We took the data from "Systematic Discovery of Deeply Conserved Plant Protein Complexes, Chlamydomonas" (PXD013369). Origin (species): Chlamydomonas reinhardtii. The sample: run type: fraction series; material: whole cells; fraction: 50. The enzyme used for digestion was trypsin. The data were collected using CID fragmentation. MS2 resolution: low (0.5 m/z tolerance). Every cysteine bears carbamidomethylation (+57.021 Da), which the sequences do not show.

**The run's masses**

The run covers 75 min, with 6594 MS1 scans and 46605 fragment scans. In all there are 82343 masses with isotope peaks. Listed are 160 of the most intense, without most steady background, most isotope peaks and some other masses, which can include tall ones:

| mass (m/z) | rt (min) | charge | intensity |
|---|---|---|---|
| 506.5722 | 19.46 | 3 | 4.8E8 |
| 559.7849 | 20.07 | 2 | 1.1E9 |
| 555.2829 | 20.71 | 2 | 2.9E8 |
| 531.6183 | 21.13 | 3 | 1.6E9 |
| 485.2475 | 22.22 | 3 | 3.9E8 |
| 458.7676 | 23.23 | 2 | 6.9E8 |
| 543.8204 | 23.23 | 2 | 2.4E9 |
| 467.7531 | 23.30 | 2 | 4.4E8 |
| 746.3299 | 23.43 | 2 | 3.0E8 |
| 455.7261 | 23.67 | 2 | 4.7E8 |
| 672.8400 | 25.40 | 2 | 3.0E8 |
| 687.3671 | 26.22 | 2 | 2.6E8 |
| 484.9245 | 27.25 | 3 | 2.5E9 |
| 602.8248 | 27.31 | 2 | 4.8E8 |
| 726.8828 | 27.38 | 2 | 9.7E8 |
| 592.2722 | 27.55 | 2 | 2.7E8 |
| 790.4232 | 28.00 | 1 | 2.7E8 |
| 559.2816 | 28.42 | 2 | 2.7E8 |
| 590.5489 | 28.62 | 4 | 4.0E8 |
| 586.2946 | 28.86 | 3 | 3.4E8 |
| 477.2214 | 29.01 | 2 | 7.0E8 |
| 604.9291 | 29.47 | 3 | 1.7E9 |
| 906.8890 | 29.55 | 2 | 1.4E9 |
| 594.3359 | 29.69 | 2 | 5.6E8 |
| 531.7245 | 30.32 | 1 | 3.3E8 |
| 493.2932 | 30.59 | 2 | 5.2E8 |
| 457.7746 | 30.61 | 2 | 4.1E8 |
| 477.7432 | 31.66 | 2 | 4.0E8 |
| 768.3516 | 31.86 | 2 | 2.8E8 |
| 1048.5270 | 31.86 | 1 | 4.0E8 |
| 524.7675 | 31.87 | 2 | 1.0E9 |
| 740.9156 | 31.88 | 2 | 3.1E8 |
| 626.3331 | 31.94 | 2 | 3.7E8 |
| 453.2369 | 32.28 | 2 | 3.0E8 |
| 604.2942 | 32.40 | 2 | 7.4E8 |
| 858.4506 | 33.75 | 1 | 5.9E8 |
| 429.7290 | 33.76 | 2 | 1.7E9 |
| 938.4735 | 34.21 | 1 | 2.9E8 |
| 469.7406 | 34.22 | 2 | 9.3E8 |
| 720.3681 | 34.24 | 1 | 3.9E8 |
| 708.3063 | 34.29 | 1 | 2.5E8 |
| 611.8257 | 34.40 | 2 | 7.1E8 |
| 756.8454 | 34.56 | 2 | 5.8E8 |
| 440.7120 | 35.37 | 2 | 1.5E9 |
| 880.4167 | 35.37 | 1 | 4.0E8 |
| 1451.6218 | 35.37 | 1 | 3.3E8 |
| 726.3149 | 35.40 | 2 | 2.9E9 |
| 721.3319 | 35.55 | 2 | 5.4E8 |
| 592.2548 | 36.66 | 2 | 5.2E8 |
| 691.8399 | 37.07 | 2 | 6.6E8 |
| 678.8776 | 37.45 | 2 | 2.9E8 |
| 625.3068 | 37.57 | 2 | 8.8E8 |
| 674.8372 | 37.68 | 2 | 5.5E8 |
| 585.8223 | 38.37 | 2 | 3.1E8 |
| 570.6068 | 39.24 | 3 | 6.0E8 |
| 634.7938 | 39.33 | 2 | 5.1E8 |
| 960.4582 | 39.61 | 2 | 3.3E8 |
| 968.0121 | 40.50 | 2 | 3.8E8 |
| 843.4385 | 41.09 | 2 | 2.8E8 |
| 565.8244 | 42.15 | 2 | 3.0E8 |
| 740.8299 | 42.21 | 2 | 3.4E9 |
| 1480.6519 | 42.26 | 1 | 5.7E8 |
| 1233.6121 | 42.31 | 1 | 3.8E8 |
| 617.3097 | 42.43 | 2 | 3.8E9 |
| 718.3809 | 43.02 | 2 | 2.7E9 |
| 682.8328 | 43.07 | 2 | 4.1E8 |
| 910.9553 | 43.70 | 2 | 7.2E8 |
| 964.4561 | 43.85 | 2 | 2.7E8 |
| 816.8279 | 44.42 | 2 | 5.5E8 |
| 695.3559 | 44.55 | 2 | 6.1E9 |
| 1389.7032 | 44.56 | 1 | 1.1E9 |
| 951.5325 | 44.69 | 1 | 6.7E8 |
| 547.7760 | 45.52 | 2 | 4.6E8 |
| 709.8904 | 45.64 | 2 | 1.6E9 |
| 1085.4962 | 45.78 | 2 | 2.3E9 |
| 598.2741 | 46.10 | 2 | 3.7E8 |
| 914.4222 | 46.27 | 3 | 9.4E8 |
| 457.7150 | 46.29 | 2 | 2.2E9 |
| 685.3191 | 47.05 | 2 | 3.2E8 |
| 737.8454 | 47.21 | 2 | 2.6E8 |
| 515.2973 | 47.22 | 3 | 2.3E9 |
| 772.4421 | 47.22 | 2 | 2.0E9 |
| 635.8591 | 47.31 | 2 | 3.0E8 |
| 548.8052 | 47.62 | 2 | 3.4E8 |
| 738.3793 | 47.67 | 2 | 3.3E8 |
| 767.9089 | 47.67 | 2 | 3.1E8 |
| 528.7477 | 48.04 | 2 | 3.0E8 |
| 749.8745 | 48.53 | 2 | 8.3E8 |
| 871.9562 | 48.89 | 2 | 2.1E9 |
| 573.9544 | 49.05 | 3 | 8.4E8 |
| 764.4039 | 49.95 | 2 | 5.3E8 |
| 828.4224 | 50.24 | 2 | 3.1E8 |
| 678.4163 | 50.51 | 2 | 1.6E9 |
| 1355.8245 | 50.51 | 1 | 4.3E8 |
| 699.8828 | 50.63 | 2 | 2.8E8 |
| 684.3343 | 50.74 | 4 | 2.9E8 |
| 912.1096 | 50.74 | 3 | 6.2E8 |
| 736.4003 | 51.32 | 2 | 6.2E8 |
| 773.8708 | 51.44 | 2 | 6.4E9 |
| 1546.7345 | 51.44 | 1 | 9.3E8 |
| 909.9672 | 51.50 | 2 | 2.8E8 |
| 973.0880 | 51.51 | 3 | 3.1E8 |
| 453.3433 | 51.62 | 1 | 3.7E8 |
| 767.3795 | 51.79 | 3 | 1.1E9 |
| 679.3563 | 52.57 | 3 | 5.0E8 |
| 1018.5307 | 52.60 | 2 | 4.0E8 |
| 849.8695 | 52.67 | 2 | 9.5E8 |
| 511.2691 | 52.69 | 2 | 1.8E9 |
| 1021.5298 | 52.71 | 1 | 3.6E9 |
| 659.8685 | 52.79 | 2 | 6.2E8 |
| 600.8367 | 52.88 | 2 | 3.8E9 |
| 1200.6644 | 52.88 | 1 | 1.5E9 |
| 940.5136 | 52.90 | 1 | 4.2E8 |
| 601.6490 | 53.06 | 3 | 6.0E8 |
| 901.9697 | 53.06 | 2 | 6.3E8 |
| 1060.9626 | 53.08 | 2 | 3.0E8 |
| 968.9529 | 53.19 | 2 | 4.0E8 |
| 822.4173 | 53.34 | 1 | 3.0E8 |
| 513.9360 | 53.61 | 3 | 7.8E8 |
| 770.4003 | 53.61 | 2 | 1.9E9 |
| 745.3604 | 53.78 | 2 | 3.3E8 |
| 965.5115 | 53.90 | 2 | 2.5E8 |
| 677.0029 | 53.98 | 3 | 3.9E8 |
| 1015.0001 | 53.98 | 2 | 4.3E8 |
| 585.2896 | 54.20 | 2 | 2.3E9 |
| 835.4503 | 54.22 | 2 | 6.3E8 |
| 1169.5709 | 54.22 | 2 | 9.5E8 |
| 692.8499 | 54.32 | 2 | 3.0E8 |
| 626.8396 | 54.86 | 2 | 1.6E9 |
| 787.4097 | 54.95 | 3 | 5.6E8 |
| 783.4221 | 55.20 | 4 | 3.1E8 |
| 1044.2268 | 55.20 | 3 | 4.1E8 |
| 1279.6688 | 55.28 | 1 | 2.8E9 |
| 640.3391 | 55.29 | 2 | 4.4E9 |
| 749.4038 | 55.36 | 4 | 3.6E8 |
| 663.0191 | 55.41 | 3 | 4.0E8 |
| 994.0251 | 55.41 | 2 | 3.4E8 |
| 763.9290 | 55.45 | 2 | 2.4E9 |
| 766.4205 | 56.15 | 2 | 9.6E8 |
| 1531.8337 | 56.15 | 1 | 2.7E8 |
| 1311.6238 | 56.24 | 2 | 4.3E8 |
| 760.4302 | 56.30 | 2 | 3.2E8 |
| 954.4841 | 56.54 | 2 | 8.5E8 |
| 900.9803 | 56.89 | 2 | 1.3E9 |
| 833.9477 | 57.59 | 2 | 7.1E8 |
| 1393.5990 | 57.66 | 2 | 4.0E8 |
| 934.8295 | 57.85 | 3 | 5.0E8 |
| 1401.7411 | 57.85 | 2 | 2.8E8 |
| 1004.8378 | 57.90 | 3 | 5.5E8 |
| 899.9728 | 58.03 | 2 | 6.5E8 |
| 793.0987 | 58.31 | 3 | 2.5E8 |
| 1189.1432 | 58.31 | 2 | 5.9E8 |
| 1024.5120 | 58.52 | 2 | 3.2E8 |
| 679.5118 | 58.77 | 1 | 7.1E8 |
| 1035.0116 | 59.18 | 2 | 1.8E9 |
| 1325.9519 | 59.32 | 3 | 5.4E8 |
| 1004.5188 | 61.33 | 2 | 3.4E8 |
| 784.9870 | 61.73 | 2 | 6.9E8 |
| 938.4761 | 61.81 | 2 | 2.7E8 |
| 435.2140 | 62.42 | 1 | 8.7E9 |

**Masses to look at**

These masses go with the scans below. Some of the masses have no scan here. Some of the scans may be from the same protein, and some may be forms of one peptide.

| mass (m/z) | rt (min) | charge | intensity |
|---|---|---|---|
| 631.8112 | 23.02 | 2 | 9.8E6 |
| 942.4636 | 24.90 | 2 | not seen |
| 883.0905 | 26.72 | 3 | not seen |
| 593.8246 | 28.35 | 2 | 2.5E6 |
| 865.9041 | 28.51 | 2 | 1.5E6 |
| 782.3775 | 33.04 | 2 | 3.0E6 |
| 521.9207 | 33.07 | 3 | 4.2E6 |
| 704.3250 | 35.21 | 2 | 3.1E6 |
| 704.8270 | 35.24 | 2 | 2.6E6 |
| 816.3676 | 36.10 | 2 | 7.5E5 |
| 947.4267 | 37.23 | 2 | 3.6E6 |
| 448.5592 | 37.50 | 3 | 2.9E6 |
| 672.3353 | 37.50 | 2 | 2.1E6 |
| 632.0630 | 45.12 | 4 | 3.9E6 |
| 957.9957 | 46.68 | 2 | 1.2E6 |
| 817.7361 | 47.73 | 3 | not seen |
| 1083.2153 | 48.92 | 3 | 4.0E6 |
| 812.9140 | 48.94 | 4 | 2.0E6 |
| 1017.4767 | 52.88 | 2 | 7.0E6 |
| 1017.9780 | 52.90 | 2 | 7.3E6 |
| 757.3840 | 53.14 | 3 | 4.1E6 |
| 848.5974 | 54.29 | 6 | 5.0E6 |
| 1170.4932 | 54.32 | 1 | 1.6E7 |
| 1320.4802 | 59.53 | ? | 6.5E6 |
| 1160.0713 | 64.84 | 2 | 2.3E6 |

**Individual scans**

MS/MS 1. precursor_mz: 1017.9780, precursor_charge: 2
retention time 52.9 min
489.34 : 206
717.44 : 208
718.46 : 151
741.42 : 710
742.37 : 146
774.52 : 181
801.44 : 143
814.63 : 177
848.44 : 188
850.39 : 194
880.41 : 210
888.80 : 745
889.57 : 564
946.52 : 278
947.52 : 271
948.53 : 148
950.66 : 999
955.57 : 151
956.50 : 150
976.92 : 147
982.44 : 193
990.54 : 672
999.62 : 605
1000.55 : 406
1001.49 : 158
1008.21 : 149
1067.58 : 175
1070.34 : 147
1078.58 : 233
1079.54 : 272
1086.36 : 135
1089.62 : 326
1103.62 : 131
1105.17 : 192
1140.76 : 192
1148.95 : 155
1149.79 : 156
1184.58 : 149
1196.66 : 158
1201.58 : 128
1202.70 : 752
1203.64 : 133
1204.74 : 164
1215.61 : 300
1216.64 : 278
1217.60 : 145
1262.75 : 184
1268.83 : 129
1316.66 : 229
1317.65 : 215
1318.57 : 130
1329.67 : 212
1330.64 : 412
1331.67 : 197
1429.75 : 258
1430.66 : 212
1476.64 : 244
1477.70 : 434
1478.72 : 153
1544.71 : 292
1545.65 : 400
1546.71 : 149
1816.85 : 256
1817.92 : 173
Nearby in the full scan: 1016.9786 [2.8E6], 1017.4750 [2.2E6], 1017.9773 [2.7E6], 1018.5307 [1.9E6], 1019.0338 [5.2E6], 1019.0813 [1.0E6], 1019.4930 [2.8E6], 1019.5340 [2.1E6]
Rank 1: AADWLFN(deam)HMDDLDTAVAK with an M+1 precursor
Posterior probability: 0.55
Next best: AADWLFNHMDDLDTAVAK with an M+2 precursor [0.35]
From: Ubiquitin carboxyl-terminal hydrolase (CHLRE_02g080350v5, A0A2K3E0J5)
Marked peaks (first sequence): 489.34 [y5], 717.44 [y7], 801.44 [b7-H2O], 888.80 [y15++], 946.52 [y16++], 947.52 [y9], 948.53 [y9 13C], 956.50 [b8], 1078.58 [y10], 1184.58 [b10-H2O], 1202.70 [b10], 1203.64 [b10 13C], 1215.61 [y11], 1216.64 [y11 13C], 1330.64 [y12], 1331.67 [y12 13C], 1430.66 [b12], 1477.70 [y13], 1478.72 [y13 13C], 1545.65 [b13], 1546.71 [b13 13C], 1816.85 [b16], 1817.92 [b16 13C]

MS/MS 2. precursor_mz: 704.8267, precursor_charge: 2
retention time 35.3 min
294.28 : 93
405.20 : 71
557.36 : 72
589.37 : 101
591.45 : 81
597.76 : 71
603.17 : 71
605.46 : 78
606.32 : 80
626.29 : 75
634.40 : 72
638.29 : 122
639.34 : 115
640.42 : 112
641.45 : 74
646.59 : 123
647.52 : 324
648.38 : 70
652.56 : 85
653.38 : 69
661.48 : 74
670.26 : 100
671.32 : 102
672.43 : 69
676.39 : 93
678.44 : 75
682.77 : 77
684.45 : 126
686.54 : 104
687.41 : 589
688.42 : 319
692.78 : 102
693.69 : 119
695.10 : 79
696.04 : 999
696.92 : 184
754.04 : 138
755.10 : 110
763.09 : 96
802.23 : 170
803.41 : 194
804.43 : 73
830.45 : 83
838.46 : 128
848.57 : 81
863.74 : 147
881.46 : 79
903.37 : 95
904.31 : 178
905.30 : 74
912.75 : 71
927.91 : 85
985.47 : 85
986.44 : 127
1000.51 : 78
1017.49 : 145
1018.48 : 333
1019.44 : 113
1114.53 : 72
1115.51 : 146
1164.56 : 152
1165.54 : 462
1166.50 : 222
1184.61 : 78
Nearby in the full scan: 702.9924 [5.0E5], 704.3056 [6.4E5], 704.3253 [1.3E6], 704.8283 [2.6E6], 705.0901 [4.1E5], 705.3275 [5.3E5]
Rank 1: DKFNTYTDEFK with an M+1 precursor
Posterior probability: 0.99
From: Dynein regulatory complex subunit 3 (DRC3, A8IVX2)
Marked peaks: 294.28 [y2], 405.20 [y3-H2O], 589.37 [b5-NH3], 606.32 [b5], 802.23 [y6], 903.37 [y7], 985.47 [b8], 1000.51 [y8-NH3], 1017.49 [y8], 1114.53 [b9], 1164.56 [y9]

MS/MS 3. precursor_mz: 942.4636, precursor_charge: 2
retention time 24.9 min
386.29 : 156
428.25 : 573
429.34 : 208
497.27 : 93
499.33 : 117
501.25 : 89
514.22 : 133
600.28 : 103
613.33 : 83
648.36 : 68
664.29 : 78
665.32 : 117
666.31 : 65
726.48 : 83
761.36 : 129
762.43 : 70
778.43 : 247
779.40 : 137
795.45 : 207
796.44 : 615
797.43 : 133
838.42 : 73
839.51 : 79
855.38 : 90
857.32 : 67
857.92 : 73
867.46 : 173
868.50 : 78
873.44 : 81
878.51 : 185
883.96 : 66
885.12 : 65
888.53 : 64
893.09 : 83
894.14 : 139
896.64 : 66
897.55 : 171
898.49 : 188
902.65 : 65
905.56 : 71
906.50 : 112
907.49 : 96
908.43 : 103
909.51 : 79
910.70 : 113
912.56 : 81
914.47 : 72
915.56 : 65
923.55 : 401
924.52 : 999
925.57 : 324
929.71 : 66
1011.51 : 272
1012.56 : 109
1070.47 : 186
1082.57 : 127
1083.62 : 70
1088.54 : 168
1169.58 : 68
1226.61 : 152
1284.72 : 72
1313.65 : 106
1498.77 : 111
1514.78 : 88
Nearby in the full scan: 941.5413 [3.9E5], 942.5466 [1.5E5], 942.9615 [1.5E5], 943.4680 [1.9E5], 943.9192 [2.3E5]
Rank 1: AVGAAGGSSGSAGSAPVVDGPGR
Posterior probability: 0.98
From: Ubiquitin carboxyl-terminal hydrolase (CHLRE_02g080350v5, A0A2K3E0J5)
Marked peaks: 386.29 [y4], 497.27 [y11-H2O++], 501.25 [y5], 600.28 [y6], 648.36 [y15-H2O++], 778.43 [y8-H2O], 796.44 [y8], 797.43 [y8 13C], 855.38 [b12-H2O], 857.32 [y21++], 867.46 [y9], 868.50 [y9 13C], 873.44 [b12], 1011.51 [y11], 1012.56 [y11 13C], 1070.47 [b15-H2O], 1082.57 [y12], 1083.62 [y12 13C], 1088.54 [b15], 1169.58 [y13], 1226.61 [y14], 1284.72 [b17], 1313.65 [y15], 1498.77 [b19], 1514.78 [y18]

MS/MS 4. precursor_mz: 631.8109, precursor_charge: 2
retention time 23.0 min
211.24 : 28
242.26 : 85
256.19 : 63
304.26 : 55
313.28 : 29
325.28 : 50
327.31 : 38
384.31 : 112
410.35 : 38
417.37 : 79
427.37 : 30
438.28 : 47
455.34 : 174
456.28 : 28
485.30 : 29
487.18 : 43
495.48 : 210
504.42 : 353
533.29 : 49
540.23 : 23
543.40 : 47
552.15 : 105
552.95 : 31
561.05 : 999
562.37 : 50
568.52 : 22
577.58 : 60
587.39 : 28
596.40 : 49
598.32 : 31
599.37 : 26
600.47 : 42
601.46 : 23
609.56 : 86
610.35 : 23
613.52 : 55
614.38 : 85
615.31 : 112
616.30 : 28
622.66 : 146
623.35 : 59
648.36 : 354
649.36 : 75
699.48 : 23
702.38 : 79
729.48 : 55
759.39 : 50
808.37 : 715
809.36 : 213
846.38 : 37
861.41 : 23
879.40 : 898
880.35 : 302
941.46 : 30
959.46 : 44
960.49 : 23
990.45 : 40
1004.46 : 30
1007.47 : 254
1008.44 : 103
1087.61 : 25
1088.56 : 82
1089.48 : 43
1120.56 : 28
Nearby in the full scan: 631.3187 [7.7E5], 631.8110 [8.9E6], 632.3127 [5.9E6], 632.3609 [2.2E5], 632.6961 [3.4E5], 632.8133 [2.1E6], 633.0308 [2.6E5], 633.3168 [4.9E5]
Rank 1: AALQACSGSLER
Posterior probability: 0.99
From: Ubiquitin carboxyl-terminal hydrolase (CHLRE_02g080350v5, A0A2K3E0J5)
Marked peaks: 256.19 [b3], 304.26 [y2], 384.31 [b4], 417.37 [y3], 427.37 [a5], 438.28 [b5-NH3], 455.34 [b5], 456.28 [b5 13C], 487.18 [y4-NH3], 495.48 [y9-H2O++], 504.42 [y4 or y9++], 543.40 [y5-H2O], 561.05 [y10++], 596.40 [y11++], 598.32 [b6-NH3], 615.31 [b6], 616.30 [b6 13C], 622.66 [precursor-H2O++], 648.36 [y6], 649.36 [y6 13C], 702.38 [b7], 759.39 [b8], 808.37 [y7], 809.36 [y7 13C], 846.38 [b9], 861.41 [y8-H2O], 879.40 [y8], 880.35 [y8 13C], 941.46 [b10-H2O], 959.46 [b10], 960.49 [b10 13C], 990.45 [y9-NH3], 1007.47 [y9], 1008.44 [y9 13C], 1088.56 [b11], 1089.48 [b11 13C], 1120.56 [y10]

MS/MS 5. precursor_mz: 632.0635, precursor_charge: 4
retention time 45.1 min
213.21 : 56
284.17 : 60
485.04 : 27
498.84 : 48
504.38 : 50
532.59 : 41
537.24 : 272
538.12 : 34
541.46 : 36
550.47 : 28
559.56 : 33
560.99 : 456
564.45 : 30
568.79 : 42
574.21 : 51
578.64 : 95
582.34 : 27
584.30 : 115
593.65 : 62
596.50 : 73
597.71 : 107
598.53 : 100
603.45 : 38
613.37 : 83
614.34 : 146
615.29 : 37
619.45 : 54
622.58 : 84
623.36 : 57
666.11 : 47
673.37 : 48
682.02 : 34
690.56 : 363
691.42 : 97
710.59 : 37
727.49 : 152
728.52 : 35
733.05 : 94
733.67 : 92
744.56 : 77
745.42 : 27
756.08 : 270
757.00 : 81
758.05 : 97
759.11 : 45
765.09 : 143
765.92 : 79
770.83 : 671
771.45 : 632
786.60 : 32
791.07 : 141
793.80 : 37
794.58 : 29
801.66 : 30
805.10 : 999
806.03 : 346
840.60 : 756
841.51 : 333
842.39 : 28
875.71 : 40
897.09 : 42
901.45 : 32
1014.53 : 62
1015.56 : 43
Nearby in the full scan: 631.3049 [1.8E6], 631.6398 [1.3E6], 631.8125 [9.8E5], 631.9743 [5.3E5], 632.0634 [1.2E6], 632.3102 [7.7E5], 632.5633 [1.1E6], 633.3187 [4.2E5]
Rank 1: TLLQDKDSLMNALQASHDAHMGK with an M+1 precursor
Posterior probability: 0.55
From: Dynein regulatory complex subunit 3 (DRC3, A8IVX2), if the peptide is right
Marked peaks: 597.71 [y11++], 690.56 [y13++ or y19+++], 733.05 [y20+++], 756.08 [y14++], 770.83 [y21+++], 901.45 [b8], 1014.53 [b9], 1015.56 [b9 13C]

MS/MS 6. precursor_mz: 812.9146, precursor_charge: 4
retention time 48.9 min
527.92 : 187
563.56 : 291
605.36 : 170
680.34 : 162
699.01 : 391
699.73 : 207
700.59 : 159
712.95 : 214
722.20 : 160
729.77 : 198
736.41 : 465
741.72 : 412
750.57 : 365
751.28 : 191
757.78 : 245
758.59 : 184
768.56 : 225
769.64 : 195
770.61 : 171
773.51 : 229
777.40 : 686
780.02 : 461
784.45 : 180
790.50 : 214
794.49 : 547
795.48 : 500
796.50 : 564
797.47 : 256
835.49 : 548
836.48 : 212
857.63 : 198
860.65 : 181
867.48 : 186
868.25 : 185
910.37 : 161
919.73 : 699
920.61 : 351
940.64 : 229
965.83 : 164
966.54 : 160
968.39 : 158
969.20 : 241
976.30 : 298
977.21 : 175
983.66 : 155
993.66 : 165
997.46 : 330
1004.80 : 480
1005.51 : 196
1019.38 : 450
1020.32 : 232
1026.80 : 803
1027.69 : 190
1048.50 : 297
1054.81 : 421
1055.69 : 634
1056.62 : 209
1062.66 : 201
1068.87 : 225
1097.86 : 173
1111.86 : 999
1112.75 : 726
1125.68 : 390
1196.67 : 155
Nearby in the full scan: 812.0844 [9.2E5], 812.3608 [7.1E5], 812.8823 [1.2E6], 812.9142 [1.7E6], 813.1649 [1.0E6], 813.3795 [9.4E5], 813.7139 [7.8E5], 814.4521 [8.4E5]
Rank 1: VLSEAAGAAAAAAAAPAAVGAAGGSSGSAGSAPVVDGPGR with an M+1 precursor
Posterior probability: 0.85
From: Ubiquitin carboxyl-terminal hydrolase (CHLRE_02g080350v5, A0A2K3E0J5)
Marked peaks: 796.50 [y8], 797.47 [y8 13C], 857.63 [y21++], 867.48 [y9], 968.39 [b25++], 983.66 [b12], 1026.80 [y25++], 1054.81 [b13], 1097.86 [y27++], 1125.68 [b14], 1196.67 [b15]

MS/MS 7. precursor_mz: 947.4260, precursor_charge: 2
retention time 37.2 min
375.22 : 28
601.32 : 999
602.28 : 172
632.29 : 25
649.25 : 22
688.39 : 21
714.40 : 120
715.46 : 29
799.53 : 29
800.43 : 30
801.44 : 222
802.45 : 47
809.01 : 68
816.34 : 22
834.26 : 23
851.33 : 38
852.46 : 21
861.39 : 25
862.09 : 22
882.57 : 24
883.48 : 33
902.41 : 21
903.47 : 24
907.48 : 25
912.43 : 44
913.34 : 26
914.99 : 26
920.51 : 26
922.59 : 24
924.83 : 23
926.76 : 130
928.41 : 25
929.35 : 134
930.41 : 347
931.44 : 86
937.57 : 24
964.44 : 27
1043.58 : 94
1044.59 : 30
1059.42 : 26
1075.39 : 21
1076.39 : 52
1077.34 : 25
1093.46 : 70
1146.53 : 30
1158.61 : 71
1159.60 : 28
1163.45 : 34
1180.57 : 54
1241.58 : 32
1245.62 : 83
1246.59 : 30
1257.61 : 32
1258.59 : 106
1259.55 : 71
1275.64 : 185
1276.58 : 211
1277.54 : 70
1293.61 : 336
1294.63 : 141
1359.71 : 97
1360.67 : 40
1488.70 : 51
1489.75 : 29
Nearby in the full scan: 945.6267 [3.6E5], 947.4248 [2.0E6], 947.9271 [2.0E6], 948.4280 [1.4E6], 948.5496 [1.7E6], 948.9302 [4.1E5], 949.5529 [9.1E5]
Rank 1: YNQENSDIESLPEEAR
Posterior probability: 0.99
From: Dynein regulatory complex subunit 3 (DRC3, A8IVX2)
Marked peaks: 375.22 [y3], 601.32 [y5], 602.28 [y5 13C], 632.29 [b5-NH3], 649.25 [b5], 714.40 [y6], 715.46 [y6 13C], 801.44 [y7], 802.45 [y7 13C], 809.01 [y14++], 834.26 [b7-NH3], 851.33 [b7], 852.46 [b7 13C], 912.43 [y8-H2O], 913.34 [y8-H2O 13C], 930.41 [y8], 931.44 [y8 13C], 964.44 [b8], 1043.58 [y9], 1044.59 [y9 13C], 1075.39 [b9-H2O], 1076.39 [b9-NH3], 1077.34 [b9-NH3 13C], 1093.46 [b9], 1158.61 [y10], 1159.60 [y10 13C], 1163.45 [b10-NH3], 1180.57 [b10], 1245.62 [y11], 1246.59 [y11 13C], 1275.64 [b11-H2O], 1276.58 [b11-NH3], 1277.54 [b11-NH3 13C], 1293.61 [b11], 1294.63 [b11 13C], 1359.71 [y12], 1360.67 [y12 13C], 1488.70 [y13], 1489.75 [y13 13C]

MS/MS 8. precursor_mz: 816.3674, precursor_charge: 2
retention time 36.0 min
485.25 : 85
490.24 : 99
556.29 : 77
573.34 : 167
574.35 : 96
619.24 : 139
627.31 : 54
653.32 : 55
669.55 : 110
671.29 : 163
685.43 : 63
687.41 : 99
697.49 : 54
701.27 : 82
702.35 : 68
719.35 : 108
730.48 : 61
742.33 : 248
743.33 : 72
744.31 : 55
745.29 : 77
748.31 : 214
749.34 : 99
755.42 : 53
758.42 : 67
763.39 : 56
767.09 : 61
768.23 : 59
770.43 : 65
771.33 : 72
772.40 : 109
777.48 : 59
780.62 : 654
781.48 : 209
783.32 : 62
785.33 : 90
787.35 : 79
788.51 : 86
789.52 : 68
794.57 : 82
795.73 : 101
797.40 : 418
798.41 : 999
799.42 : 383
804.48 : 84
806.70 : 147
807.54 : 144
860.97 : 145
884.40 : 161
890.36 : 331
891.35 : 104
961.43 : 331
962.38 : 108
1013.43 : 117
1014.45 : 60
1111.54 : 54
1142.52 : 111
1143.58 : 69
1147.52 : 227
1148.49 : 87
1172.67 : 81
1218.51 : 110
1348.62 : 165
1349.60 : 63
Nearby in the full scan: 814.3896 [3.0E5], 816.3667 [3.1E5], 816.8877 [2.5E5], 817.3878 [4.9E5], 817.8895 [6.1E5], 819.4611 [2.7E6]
Rank 1: AAEAAAWAAAEEGGDGGK
Posterior probability: 0.99
From: Peptidase S9 prolyl oligopeptidase catalytic domain-containing protein (CHLRE_16g676500v5, A0A2K3CVC6)
Marked peaks: 485.25 [b6], 490.24 [y6], 619.24 [y7], 653.32 [b7-H2O], 671.29 [b7], 742.33 [b8], 743.33 [b8 13C], 745.29 [y16++], 748.31 [y8], 749.34 [y8 13C], 780.62 [y17++], 785.33 [a9], 884.40 [b10], 890.36 [y10], 891.35 [y10 13C], 961.43 [y11], 962.38 [y11 13C], 1013.43 [b11], 1014.45 [b11 13C], 1142.52 [b12], 1143.58 [b12 13C], 1147.52 [y12], 1148.49 [y12 13C], 1218.51 [y13]

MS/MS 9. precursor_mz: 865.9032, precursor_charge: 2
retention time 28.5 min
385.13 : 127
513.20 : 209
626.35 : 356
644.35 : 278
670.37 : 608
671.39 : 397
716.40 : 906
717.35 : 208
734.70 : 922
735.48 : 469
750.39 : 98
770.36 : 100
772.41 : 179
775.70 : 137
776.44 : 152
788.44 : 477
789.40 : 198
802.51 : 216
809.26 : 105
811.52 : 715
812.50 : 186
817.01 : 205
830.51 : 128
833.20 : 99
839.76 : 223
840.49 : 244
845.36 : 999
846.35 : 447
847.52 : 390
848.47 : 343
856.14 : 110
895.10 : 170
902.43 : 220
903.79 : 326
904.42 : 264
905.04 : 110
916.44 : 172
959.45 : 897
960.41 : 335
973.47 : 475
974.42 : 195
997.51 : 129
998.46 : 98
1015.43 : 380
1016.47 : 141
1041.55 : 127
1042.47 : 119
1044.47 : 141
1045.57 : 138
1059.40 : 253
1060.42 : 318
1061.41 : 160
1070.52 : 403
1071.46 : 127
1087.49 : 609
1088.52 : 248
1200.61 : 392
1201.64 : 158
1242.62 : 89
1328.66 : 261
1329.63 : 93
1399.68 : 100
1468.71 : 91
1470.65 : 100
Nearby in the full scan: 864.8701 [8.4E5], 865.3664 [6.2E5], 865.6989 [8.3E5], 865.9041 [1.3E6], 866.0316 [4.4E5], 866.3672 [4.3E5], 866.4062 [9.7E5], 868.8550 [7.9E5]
Rank 1: ECIQIQGGEPDTAANK
Posterior probability: 0.99
From: Dynein regulatory complex subunit 3 (DRC3, A8IVX2)
Marked peaks: 385.13 [b3-H2O], 513.20 [b4-H2O], 626.35 [b5-H2O], 644.35 [b5], 716.40 [y7], 717.35 [y7 13C], 772.41 [b6], 845.36 [y8], 846.35 [y8 13C], 902.43 [y9], 959.45 [y10], 960.41 [y10 13C], 997.51 [b9-H2O], 1015.43 [b9], 1016.47 [b9 13C], 1087.49 [y11], 1088.52 [y11 13C], 1200.61 [y12], 1201.64 [y12 13C], 1328.66 [y13], 1329.63 [y13 13C], 1399.68 [b13], 1470.65 [b14]

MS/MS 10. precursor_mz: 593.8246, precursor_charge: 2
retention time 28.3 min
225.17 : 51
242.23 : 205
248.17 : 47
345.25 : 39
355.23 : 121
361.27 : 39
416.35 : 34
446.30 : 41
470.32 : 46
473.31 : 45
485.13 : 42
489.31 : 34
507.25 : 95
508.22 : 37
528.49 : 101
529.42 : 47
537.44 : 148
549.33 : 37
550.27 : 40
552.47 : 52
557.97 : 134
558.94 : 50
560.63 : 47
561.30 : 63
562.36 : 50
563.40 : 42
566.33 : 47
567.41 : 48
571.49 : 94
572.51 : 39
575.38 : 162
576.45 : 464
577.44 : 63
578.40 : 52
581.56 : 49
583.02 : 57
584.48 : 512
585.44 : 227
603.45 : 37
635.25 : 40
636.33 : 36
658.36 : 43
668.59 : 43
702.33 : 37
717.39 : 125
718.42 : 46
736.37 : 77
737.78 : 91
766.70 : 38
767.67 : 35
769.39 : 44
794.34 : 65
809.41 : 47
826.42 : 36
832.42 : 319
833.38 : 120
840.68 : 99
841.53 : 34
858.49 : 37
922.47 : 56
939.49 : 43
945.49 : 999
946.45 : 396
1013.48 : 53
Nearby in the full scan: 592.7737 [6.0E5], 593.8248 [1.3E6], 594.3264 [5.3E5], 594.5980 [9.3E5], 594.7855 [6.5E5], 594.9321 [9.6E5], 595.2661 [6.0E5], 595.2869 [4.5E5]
Rank 1: LQLDNNQITK
Posterior probability: 0.99
From: Dynein regulatory complex subunit 3 (DRC3, A8IVX2)
Marked peaks: 225.17 [b2-NH3], 242.23 [b2], 248.17 [y2], 355.23 [b3], 361.27 [y3], 470.32 [b4], 489.31 [y4], 528.49 [y9-H2O++], 537.44 [y9++], 566.33 [b5-H2O], 717.39 [y6], 718.42 [y6 13C], 809.41 [b7-NH3], 826.42 [b7], 832.42 [y7], 833.38 [y7 13C], 922.47 [b8-NH3], 939.49 [b8], 945.49 [y8], 946.45 [y8 13C]

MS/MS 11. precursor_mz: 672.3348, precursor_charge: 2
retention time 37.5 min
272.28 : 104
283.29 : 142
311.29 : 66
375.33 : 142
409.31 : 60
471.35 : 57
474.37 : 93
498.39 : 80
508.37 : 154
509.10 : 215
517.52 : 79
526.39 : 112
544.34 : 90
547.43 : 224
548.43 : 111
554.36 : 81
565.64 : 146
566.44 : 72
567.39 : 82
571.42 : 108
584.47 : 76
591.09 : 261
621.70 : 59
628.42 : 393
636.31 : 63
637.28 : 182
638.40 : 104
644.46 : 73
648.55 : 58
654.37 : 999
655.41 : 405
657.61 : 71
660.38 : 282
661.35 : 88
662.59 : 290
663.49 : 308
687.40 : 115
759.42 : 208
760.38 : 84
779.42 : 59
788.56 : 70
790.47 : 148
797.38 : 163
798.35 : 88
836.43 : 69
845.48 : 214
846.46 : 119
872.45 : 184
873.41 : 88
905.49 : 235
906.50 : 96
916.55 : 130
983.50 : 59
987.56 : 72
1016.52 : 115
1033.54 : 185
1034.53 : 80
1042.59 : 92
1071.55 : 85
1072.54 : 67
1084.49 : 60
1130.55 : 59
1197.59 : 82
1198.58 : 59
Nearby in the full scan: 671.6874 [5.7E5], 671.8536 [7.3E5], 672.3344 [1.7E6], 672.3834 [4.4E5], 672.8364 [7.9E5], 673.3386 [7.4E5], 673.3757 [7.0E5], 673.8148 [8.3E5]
Rank 1: YFQDKDWTLK
Posterior probability: 0.99
From: Ubiquitin carboxyl-terminal hydrolase (CHLRE_02g080350v5, A0A2K3E0J5)
Marked peaks: 283.29 [a2], 311.29 [b2], 517.52 [y8++], 547.43 [y4], 554.36 [b4], 644.46 [y5-H2O], 654.37 [a5], 663.49 [precursor-H2O++], 779.42 [b6-H2O], 790.47 [y6], 797.38 [b6], 798.35 [b6 13C], 905.49 [y7], 906.50 [y7 13C], 983.50 [b7], 1016.52 [y8-NH3], 1033.54 [y8], 1034.53 [y8 13C], 1084.49 [b8], 1197.59 [b9], 1198.58 [b9 13C]

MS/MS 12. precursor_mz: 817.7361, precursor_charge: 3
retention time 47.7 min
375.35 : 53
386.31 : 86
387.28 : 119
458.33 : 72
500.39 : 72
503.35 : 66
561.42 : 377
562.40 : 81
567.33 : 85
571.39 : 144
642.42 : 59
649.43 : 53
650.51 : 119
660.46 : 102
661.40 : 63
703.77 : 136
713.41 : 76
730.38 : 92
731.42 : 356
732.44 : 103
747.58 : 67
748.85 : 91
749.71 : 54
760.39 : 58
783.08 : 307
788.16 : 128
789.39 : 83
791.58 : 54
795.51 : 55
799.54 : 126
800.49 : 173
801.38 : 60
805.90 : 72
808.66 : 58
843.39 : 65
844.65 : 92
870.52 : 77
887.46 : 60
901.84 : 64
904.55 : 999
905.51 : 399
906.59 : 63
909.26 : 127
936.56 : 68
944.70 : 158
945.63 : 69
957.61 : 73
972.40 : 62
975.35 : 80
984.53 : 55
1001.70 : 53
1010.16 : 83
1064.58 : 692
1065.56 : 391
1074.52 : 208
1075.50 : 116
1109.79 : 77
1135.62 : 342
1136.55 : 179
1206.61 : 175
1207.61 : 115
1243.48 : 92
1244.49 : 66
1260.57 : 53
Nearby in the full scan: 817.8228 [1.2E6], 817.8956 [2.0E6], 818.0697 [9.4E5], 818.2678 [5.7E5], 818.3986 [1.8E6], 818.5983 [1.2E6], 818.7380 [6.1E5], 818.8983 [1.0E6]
Rank 1: AYSELAEINKGQYNGYFTQVR
Posterior probability: 0.80
From: Dynein regulatory complex subunit 3 (DRC3, A8IVX2), if the peptide is right
Marked peaks: 503.35 [y4], 650.51 [y5], 788.16 [y13++], 791.58 [b14++], 795.51 [y6-H2O], 844.65 [y14++], 870.52 [y7], 909.26 [y15++], 944.70 [y16++], 984.53 [y8]

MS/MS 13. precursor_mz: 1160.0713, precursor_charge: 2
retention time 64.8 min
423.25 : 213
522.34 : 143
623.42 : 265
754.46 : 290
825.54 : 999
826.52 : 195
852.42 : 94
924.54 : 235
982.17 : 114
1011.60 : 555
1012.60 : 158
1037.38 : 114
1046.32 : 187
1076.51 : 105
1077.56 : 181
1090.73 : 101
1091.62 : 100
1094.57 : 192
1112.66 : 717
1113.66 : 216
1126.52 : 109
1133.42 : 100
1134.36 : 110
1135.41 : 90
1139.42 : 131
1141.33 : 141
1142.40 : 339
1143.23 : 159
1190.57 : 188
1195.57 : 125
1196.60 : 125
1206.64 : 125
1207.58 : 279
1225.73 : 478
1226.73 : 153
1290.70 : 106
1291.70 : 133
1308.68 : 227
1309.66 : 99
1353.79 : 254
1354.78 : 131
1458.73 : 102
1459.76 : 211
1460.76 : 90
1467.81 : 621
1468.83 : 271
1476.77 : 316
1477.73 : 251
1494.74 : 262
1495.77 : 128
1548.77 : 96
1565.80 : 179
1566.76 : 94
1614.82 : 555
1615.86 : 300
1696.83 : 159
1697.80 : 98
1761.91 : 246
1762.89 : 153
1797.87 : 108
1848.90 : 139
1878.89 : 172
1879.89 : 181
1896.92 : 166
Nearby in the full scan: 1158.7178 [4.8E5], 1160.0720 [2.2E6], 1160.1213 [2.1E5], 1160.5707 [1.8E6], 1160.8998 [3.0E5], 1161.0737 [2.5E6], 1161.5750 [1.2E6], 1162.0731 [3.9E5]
Rank 1: DLQNSFFNQLTSVAMTVFEK
Posterior probability: 0.99
From: Dynein regulatory complex subunit 3 (DRC3, A8IVX2)
Marked peaks: 423.25 [y3], 522.34 [y4], 623.42 [y5], 754.46 [y6], 825.54 [y7], 826.52 [y7 13C], 852.42 [b7], 924.54 [y8], 982.17 [y17++], 1011.60 [y9], 1012.60 [y9 13C], 1046.32 [y18++], 1076.51 [b9-H2O], 1077.56 [b9-NH3], 1094.57 [b9], 1112.66 [y10], 1113.66 [y10 13C], 1190.57 [b10-NH3], 1207.58 [b10], 1225.73 [y11], 1226.73 [y11 13C], 1290.70 [b11-H2O], 1291.70 [b11-NH3], 1308.68 [b11], 1309.66 [b11 13C], 1353.79 [y12], 1354.78 [y12 13C], 1467.81 [y13], 1468.83 [y13 13C], 1476.77 [b13-H2O], 1494.74 [b13], 1495.77 [b13 13C], 1548.77 [b14-NH3], 1565.80 [b14], 1566.76 [b14 13C], 1614.82 [y14], 1615.86 [y14 13C], 1696.83 [b15], 1697.80 [b15 13C], 1761.91 [y15], 1762.89 [y15 13C], 1797.87 [b16], 1848.90 [y16], 1878.89 [b17-H2O], 1879.89 [b17-H2O 13C], 1896.92 [b17]

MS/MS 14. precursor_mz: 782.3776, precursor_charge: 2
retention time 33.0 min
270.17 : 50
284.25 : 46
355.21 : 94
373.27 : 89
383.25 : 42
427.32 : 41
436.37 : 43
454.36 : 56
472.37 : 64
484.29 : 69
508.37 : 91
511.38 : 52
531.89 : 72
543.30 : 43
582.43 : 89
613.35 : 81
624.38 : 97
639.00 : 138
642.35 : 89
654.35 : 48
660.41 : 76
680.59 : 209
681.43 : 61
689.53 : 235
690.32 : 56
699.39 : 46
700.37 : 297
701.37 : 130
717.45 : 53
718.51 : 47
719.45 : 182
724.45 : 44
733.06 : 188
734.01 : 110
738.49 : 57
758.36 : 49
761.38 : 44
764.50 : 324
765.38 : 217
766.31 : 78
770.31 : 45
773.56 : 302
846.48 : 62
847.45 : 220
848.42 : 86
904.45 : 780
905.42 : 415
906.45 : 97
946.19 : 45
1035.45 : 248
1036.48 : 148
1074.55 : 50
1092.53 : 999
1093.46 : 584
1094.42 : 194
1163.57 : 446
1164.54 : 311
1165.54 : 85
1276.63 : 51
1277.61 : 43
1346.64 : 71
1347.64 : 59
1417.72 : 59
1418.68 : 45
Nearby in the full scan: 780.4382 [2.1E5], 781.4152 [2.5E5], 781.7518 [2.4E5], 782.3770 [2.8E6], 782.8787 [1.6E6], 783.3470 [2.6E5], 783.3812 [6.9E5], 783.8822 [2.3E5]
Rank 1: VSTLAGMGFSEEHAK
Posterior probability: 0.99
From: Ubiquitin carboxyl-terminal hydrolase (CHLRE_02g080350v5, A0A2K3E0J5)
Marked peaks: 270.17 [b3-H2O], 355.21 [y3], 373.27 [a4], 383.25 [b4-H2O], 454.36 [b5-H2O], 472.37 [b5], 484.29 [y4], 511.38 [b6-H2O], 582.43 [y11++], 613.35 [y5], 639.00 [y12++], 642.35 [b7-H2O], 660.41 [b7], 680.59 [y13-H2O++], 689.53 [y13++], 699.39 [b8-H2O], 700.37 [y6], 701.37 [y6 13C], 717.45 [b8], 733.06 [y14++], 773.56 [precursor-H2O++], 846.48 [b9-H2O], 847.45 [y7], 848.42 [y7 13C], 904.45 [y8], 905.42 [y8 13C], 1035.45 [y9], 1036.48 [y9 13C], 1074.55 [y10-H2O], 1092.53 [y10], 1093.46 [y10 13C], 1163.57 [y11], 1164.54 [y11 13C], 1276.63 [y12], 1277.61 [y12 13C], 1346.64 [b13], 1347.64 [b13 13C], 1417.72 [b14], 1418.68 [b14 13C]

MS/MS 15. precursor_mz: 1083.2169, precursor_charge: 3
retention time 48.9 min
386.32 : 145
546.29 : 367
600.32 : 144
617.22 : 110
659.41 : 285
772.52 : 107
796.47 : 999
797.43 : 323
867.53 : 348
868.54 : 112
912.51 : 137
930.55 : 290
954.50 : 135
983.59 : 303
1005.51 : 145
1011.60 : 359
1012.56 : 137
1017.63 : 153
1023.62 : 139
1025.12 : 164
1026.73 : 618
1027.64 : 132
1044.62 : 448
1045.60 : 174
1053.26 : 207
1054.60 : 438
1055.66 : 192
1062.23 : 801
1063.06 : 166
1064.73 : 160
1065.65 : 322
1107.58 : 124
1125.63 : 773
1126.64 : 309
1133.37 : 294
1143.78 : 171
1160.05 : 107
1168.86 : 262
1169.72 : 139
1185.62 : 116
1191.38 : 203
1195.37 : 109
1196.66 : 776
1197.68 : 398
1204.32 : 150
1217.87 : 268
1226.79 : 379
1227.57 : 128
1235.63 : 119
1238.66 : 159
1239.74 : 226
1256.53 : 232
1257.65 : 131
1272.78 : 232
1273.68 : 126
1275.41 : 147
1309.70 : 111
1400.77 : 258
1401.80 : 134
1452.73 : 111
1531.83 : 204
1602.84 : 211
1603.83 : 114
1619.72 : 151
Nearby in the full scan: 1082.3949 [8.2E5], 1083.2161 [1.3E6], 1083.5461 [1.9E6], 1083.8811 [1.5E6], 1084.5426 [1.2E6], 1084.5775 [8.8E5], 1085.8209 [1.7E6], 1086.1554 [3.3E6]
Against scan 3, the neutral mass is about 1363.72 Da heavier. Recurring here: scan 3's y4, y6, y8, y9 and y11.
Rank 1: VLSEAAGAAAAAAAAPAAVGAAGGSSGSAGSAPVVDGPGR
Posterior probability: 0.90
From: Ubiquitin carboxyl-terminal hydrolase (CHLRE_02g080350v5, A0A2K3E0J5)
Marked peaks: 386.32 [y4], 600.32 [y6], 796.47 [y8], 797.43 [y8 13C], 867.53 [y9], 868.54 [y9 13C], 912.51 [b11], 954.50 [y10], 983.59 [b12], 1011.60 [y11], 1012.56 [y11 13C], 1017.63 [y25-H2O++], 1026.73 [y25++], 1053.26 [y26-H2O++], 1054.60 [b13], 1055.66 [b13 13C], 1062.23 [y26++], 1107.58 [b14-H2O], 1125.63 [b14], 1126.64 [b14 13C], 1133.37 [y28++], 1168.86 [y29++], 1191.38 [b31++], 1196.66 [b15], 1197.68 [b15 13C], 1204.32 [y30++], 1217.87 [b32-H2O++], 1226.79 [b32++ or y14], 1239.74 [y31++], 1275.41 [y32++ or b33++], 1400.77 [y16], 1401.80 [y16 13C]

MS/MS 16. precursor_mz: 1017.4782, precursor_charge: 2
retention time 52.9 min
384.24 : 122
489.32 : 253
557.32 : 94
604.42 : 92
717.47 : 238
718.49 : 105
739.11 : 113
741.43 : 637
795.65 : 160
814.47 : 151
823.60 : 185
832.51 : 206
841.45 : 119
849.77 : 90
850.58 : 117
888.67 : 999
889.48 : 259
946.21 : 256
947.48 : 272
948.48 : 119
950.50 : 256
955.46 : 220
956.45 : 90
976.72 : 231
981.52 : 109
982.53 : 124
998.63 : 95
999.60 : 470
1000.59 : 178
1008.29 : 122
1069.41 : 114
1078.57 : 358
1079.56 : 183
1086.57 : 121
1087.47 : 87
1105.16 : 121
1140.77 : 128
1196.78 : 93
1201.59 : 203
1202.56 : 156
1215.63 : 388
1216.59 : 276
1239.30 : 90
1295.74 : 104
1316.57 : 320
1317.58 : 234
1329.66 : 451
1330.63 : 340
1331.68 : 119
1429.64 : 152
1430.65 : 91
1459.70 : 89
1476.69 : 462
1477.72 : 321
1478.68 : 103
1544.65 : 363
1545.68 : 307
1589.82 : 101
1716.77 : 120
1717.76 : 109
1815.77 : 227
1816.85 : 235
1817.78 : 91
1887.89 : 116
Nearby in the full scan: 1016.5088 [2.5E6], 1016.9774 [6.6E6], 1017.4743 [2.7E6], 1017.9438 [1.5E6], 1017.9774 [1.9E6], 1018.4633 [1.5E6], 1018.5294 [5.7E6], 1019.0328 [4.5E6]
Rank 1: AADWLFNHMDDLDTAVAK with an M+1 precursor
Posterior probability: 0.99
From: Ubiquitin carboxyl-terminal hydrolase (CHLRE_02g080350v5, A0A2K3E0J5)
Marked peaks: 489.32 [y5], 557.32 [b5], 604.42 [y6], 717.47 [y7], 718.49 [y7 13C], 739.11 [y13++], 795.65 [y14++], 814.47 [y8-H2O], 823.60 [b14++], 832.51 [y8], 888.67 [y15++], 946.21 [y16++], 947.48 [y9], 948.48 [y9 13C], 955.46 [b8], 956.45 [b8 13C], 981.52 [y17++], 1008.29 [precursor-H2O++], 1069.41 [b9-NH3], 1078.57 [y10], 1079.56 [y10 13C], 1086.57 [b9], 1087.47 [b9 13C], 1201.59 [b10], 1202.56 [b10 13C], 1215.63 [y11], 1216.59 [y11 13C], 1316.57 [b11], 1317.58 [b11 13C], 1329.66 [y12], 1330.63 [y12 13C], 1429.64 [b12], 1430.65 [b12 13C], 1459.70 [y13-NH3], 1476.69 [y13], 1477.72 [y13 13C], 1544.65 [b13], 1545.68 [b13 13C], 1589.82 [y14], 1716.77 [b15], 1717.76 [b15 13C], 1815.77 [b16], 1816.85 [b16 13C]

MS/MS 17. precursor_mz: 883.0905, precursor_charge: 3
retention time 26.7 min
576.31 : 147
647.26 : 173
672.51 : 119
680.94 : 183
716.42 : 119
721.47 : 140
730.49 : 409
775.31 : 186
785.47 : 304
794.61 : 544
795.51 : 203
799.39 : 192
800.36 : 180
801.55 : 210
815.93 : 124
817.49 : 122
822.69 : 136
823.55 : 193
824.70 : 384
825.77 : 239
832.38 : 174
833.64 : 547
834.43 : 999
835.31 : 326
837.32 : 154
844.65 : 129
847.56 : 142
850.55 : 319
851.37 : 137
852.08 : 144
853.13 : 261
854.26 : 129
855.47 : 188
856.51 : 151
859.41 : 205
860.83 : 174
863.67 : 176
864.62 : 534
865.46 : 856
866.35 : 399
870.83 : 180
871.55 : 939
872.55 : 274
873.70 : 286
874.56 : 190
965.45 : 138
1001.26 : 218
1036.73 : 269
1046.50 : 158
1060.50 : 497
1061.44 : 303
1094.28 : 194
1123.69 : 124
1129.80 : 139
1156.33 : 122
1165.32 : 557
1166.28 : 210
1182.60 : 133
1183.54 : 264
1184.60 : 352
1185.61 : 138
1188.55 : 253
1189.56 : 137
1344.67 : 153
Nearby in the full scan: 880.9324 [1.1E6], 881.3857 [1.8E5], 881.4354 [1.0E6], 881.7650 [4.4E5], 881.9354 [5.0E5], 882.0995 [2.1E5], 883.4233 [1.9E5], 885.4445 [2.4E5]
Rank 1: QGGHAAPTGVAVGAEGVQGNGGGAADAASGR
Posterior probability: 0.99
From: Peptidase S9 prolyl oligopeptidase catalytic domain-containing protein (CHLRE_16g676500v5, A0A2K3CVC6)
Marked peaks: 576.31 [y6], 647.26 [y7], 680.94 [b16++], 730.49 [b17++], 775.31 [y9], 785.47 [b18-H2O++], 794.61 [b18++], 801.55 [y19++], 832.38 [y10], 859.41 [b10-NH3], 965.45 [b23++], 1001.26 [b24++], 1036.73 [b25++], 1046.50 [b12], 1060.50 [y13], 1061.44 [y13 13C], 1094.28 [b26++], 1129.80 [b27++], 1165.32 [b28++], 1188.55 [y14], 1189.56 [y14 13C], 1344.67 [y16]

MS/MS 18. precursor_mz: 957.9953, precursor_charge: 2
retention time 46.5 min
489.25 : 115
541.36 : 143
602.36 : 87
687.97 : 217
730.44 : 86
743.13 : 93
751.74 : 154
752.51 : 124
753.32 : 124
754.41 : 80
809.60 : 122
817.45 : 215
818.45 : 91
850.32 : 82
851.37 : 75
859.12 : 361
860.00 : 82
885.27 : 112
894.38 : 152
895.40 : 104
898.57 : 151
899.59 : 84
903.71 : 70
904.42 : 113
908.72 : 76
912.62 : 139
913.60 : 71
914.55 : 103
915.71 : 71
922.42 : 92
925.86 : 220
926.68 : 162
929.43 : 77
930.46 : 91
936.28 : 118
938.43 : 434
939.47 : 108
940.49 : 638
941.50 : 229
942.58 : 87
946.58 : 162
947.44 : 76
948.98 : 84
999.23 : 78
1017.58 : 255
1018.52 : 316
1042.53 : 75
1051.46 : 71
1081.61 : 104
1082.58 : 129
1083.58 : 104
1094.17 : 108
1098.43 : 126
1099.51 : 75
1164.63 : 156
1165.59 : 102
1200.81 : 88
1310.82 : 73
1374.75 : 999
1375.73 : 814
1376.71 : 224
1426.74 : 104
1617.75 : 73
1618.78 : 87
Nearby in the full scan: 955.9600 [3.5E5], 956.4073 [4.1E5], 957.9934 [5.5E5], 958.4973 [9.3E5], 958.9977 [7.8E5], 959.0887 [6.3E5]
Rank 1: VVVDQPLM(ox)AESQIDNLK
Posterior probability: 0.99
From: Dynein regulatory complex subunit 3 (DRC3, A8IVX2)
Marked peaks: 489.25 [y4], 541.36 [b5], 602.36 [y5], 687.97 [y12++], 730.44 [y6], 809.60 [y14++], 817.45 [y7], 818.45 [y7 13C], 859.12 [y15++], 898.57 [b8], 899.59 [b8 13C], 908.72 [y16++], 929.43 [y8-NH3], 946.58 [y8], 947.44 [y8 13C], 948.98 [precursor-H2O++], 1017.58 [y9], 1081.61 [b10-NH3], 1164.63 [y10], 1165.59 [y10 13C], 1374.75 [y12], 1375.73 [y12 13C], 1426.74 [b13], 1617.75 [y14], 1618.78 [y14 13C]

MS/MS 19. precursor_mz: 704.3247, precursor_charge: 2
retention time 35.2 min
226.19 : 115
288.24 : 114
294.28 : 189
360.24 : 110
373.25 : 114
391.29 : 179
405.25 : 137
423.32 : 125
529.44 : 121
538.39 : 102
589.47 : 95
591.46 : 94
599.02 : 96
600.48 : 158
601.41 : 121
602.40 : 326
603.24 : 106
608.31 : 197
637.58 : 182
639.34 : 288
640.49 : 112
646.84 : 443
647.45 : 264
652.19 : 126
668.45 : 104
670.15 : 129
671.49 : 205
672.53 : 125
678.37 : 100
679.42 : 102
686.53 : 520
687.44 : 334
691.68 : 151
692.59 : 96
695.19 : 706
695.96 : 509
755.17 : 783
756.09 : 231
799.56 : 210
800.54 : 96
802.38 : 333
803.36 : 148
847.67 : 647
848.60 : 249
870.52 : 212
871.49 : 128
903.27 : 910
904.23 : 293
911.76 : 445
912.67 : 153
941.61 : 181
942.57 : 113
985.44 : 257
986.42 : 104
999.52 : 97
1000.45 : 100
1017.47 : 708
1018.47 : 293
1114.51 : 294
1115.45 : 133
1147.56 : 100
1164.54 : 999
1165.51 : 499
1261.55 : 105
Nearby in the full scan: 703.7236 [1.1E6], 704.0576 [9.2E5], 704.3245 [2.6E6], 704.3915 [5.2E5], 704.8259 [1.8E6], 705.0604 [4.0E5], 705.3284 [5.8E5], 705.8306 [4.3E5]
Rank 1: DKFNTYTDEFK
Posterior probability: 0.99
From: Dynein regulatory complex subunit 3 (DRC3, A8IVX2)
Marked peaks: 226.19 [b2-H2O], 294.28 [y2], 373.25 [b3-H2O], 391.29 [b3], 405.25 [y3-H2O], 423.32 [y3], 538.39 [y4], 639.34 [y5], 640.49 [y5 13C], 646.84 [y10++], 695.19 [precursor-H2O++], 802.38 [y6], 803.36 [y6 13C], 870.52 [b7], 871.49 [b7 13C], 903.27 [y7], 904.23 [y7 13C], 985.44 [b8], 986.42 [b8 13C], 1000.45 [y8-NH3], 1017.47 [y8], 1018.47 [y8 13C], 1114.51 [b9], 1115.45 [b9 13C], 1147.56 [y9-NH3], 1164.54 [y9], 1165.51 [y9 13C], 1261.55 [b10]

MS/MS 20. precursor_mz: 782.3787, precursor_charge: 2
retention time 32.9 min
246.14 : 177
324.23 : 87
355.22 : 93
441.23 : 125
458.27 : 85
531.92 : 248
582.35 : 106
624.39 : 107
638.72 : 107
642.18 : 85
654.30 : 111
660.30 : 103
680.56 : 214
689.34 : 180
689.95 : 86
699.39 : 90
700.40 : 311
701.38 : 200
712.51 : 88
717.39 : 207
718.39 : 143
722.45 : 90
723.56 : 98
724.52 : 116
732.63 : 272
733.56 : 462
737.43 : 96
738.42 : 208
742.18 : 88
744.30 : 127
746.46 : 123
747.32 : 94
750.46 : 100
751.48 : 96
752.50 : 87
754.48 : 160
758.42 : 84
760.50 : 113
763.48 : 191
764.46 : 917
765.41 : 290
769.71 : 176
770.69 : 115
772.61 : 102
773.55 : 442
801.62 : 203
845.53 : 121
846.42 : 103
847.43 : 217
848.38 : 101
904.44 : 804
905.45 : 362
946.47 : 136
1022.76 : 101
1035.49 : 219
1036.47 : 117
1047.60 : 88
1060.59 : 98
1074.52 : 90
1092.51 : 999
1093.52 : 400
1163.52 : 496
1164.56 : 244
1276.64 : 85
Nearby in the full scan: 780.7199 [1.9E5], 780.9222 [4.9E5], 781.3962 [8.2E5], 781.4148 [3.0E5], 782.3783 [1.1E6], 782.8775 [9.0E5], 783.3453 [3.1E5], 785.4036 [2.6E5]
The same precursor as scan 14 and at about the same time. The peaks in common include that scan's y6, y7, y8, y9, y10, y11, y11++ and y12.
Rank 1: VSTLAGMGFSEEHAK
Posterior probability: 0.99
From: Ubiquitin carboxyl-terminal hydrolase (CHLRE_02g080350v5, A0A2K3E0J5)
Marked peaks: 355.22 [y3], 582.35 [y11++], 660.30 [b7], 699.39 [b8-H2O], 700.40 [y6], 717.39 [b8], 773.55 [precursor-H2O++], 847.43 [y7], 848.38 [y7 13C], 904.44 [y8], 905.45 [y8 13C], 1035.49 [y9], 1036.47 [y9 13C], 1074.52 [y10-H2O], 1092.51 [y10], 1093.52 [y10 13C], 1163.52 [y11], 1164.56 [y11 13C], 1276.64 [y12]

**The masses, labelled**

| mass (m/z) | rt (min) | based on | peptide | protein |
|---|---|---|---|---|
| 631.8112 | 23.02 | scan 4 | AALQACSGSLER | Ubiquitin carboxyl-terminal hydrolase (A0A2K3E0J5) |
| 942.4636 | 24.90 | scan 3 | AVGAAGGSSGSAGSAPVVDGPGR | Ubiquitin carboxyl-terminal hydrolase (A0A2K3E0J5) |
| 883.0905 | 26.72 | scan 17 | QGGHAAPTGVAVGAEGVQGNGGGAADAASGR | Peptidase S9 prolyl oligopeptidase catalytic domain-containing protein (A0A2K3CVC6) |
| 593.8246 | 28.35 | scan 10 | LQLDNNQITK | DRC3 |
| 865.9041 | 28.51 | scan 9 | ECIQIQGGEPDTAANK | DRC3 |
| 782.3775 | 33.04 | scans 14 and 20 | VSTLAGMGFSEEHAK | Ubiquitin carboxyl-terminal hydrolase (A0A2K3E0J5) |
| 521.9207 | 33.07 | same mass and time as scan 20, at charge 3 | VSTLAGMGFSEEHAK | Ubiquitin carboxyl-terminal hydrolase (A0A2K3E0J5) |
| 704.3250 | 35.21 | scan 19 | DKFNTYTDEFK | DRC3 |
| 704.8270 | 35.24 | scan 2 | DKFNTYTDEFK with an M+1 precursor | DRC3 |
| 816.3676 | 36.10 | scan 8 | AAEAAAWAAAEEGGDGGK | Peptidase S9 prolyl oligopeptidase catalytic domain-containing protein (A0A2K3CVC6) |
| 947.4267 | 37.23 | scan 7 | YNQENSDIESLPEEAR | DRC3 |
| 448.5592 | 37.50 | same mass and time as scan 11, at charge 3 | YFQDKDWTLK | Ubiquitin carboxyl-terminal hydrolase (A0A2K3E0J5) |
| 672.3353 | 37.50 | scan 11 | YFQDKDWTLK | Ubiquitin carboxyl-terminal hydrolase (A0A2K3E0J5) |
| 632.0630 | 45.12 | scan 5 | TLLQDKDSLMNALQASHDAHMGK with an M+1 precursor (uncertain) | DRC3, if the peptide is right |
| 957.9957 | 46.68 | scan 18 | VVVDQPLM(ox)AESQIDNLK | DRC3 |
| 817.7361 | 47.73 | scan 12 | AYSELAEINKGQYNGYFTQVR (uncertain) | DRC3, if the peptide is right |
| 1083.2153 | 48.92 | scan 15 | VLSEAAGAAAAAAAAPAAVGAAGGSSGSAGSAPVVDGPGR | Ubiquitin carboxyl-terminal hydrolase (A0A2K3E0J5) |
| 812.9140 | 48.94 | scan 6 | VLSEAAGAAAAAAAAPAAVGAAGGSSGSAGSAPVVDGPGR with an M+1 precursor | Ubiquitin carboxyl-terminal hydrolase (A0A2K3E0J5) |
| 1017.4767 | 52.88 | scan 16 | AADWLFNHMDDLDTAVAK with an M+1 precursor | Ubiquitin carboxyl-terminal hydrolase (A0A2K3E0J5) |
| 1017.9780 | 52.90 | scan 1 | AADWLFN(deam)HMDDLDTAVAK with an M+1 precursor (uncertain) | Ubiquitin carboxyl-terminal hydrolase (A0A2K3E0J5) |
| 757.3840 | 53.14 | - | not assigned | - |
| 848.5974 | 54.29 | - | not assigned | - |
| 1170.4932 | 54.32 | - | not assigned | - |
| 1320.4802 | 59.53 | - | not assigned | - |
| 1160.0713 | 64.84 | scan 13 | DLQNSFFNQLTSVAMTVFEK | DRC3 |

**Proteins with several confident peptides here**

- Scans 1, 3, 4, 6, 11, 14, 15, 16 and 20: 6 peptides of Ubiquitin carboxyl-terminal hydrolase (CHLRE_02g080350v5, A0A2K3E0J5). These scans cover residues 652-661 and 801-885 of its 945 residues.
- Scans 2, 7, 9, 10, 13, 18 and 19: 6 peptides of Dynein regulatory complex subunit 3 (DRC3, A8IVX2). These scans cover residues 23-38, 72-81, 278-288, 337-353 and 405-440 of its 524 residues. Scans 5 and 12 may belong here too.
- Scans 8 and 17: 2 peptides of Peptidase S9 prolyl oligopeptidase catalytic domain-containing protein (CHLRE_16g676500v5, A0A2K3CVC6). These scans cover residues 578-608 and 942-959 of its 1131 residues.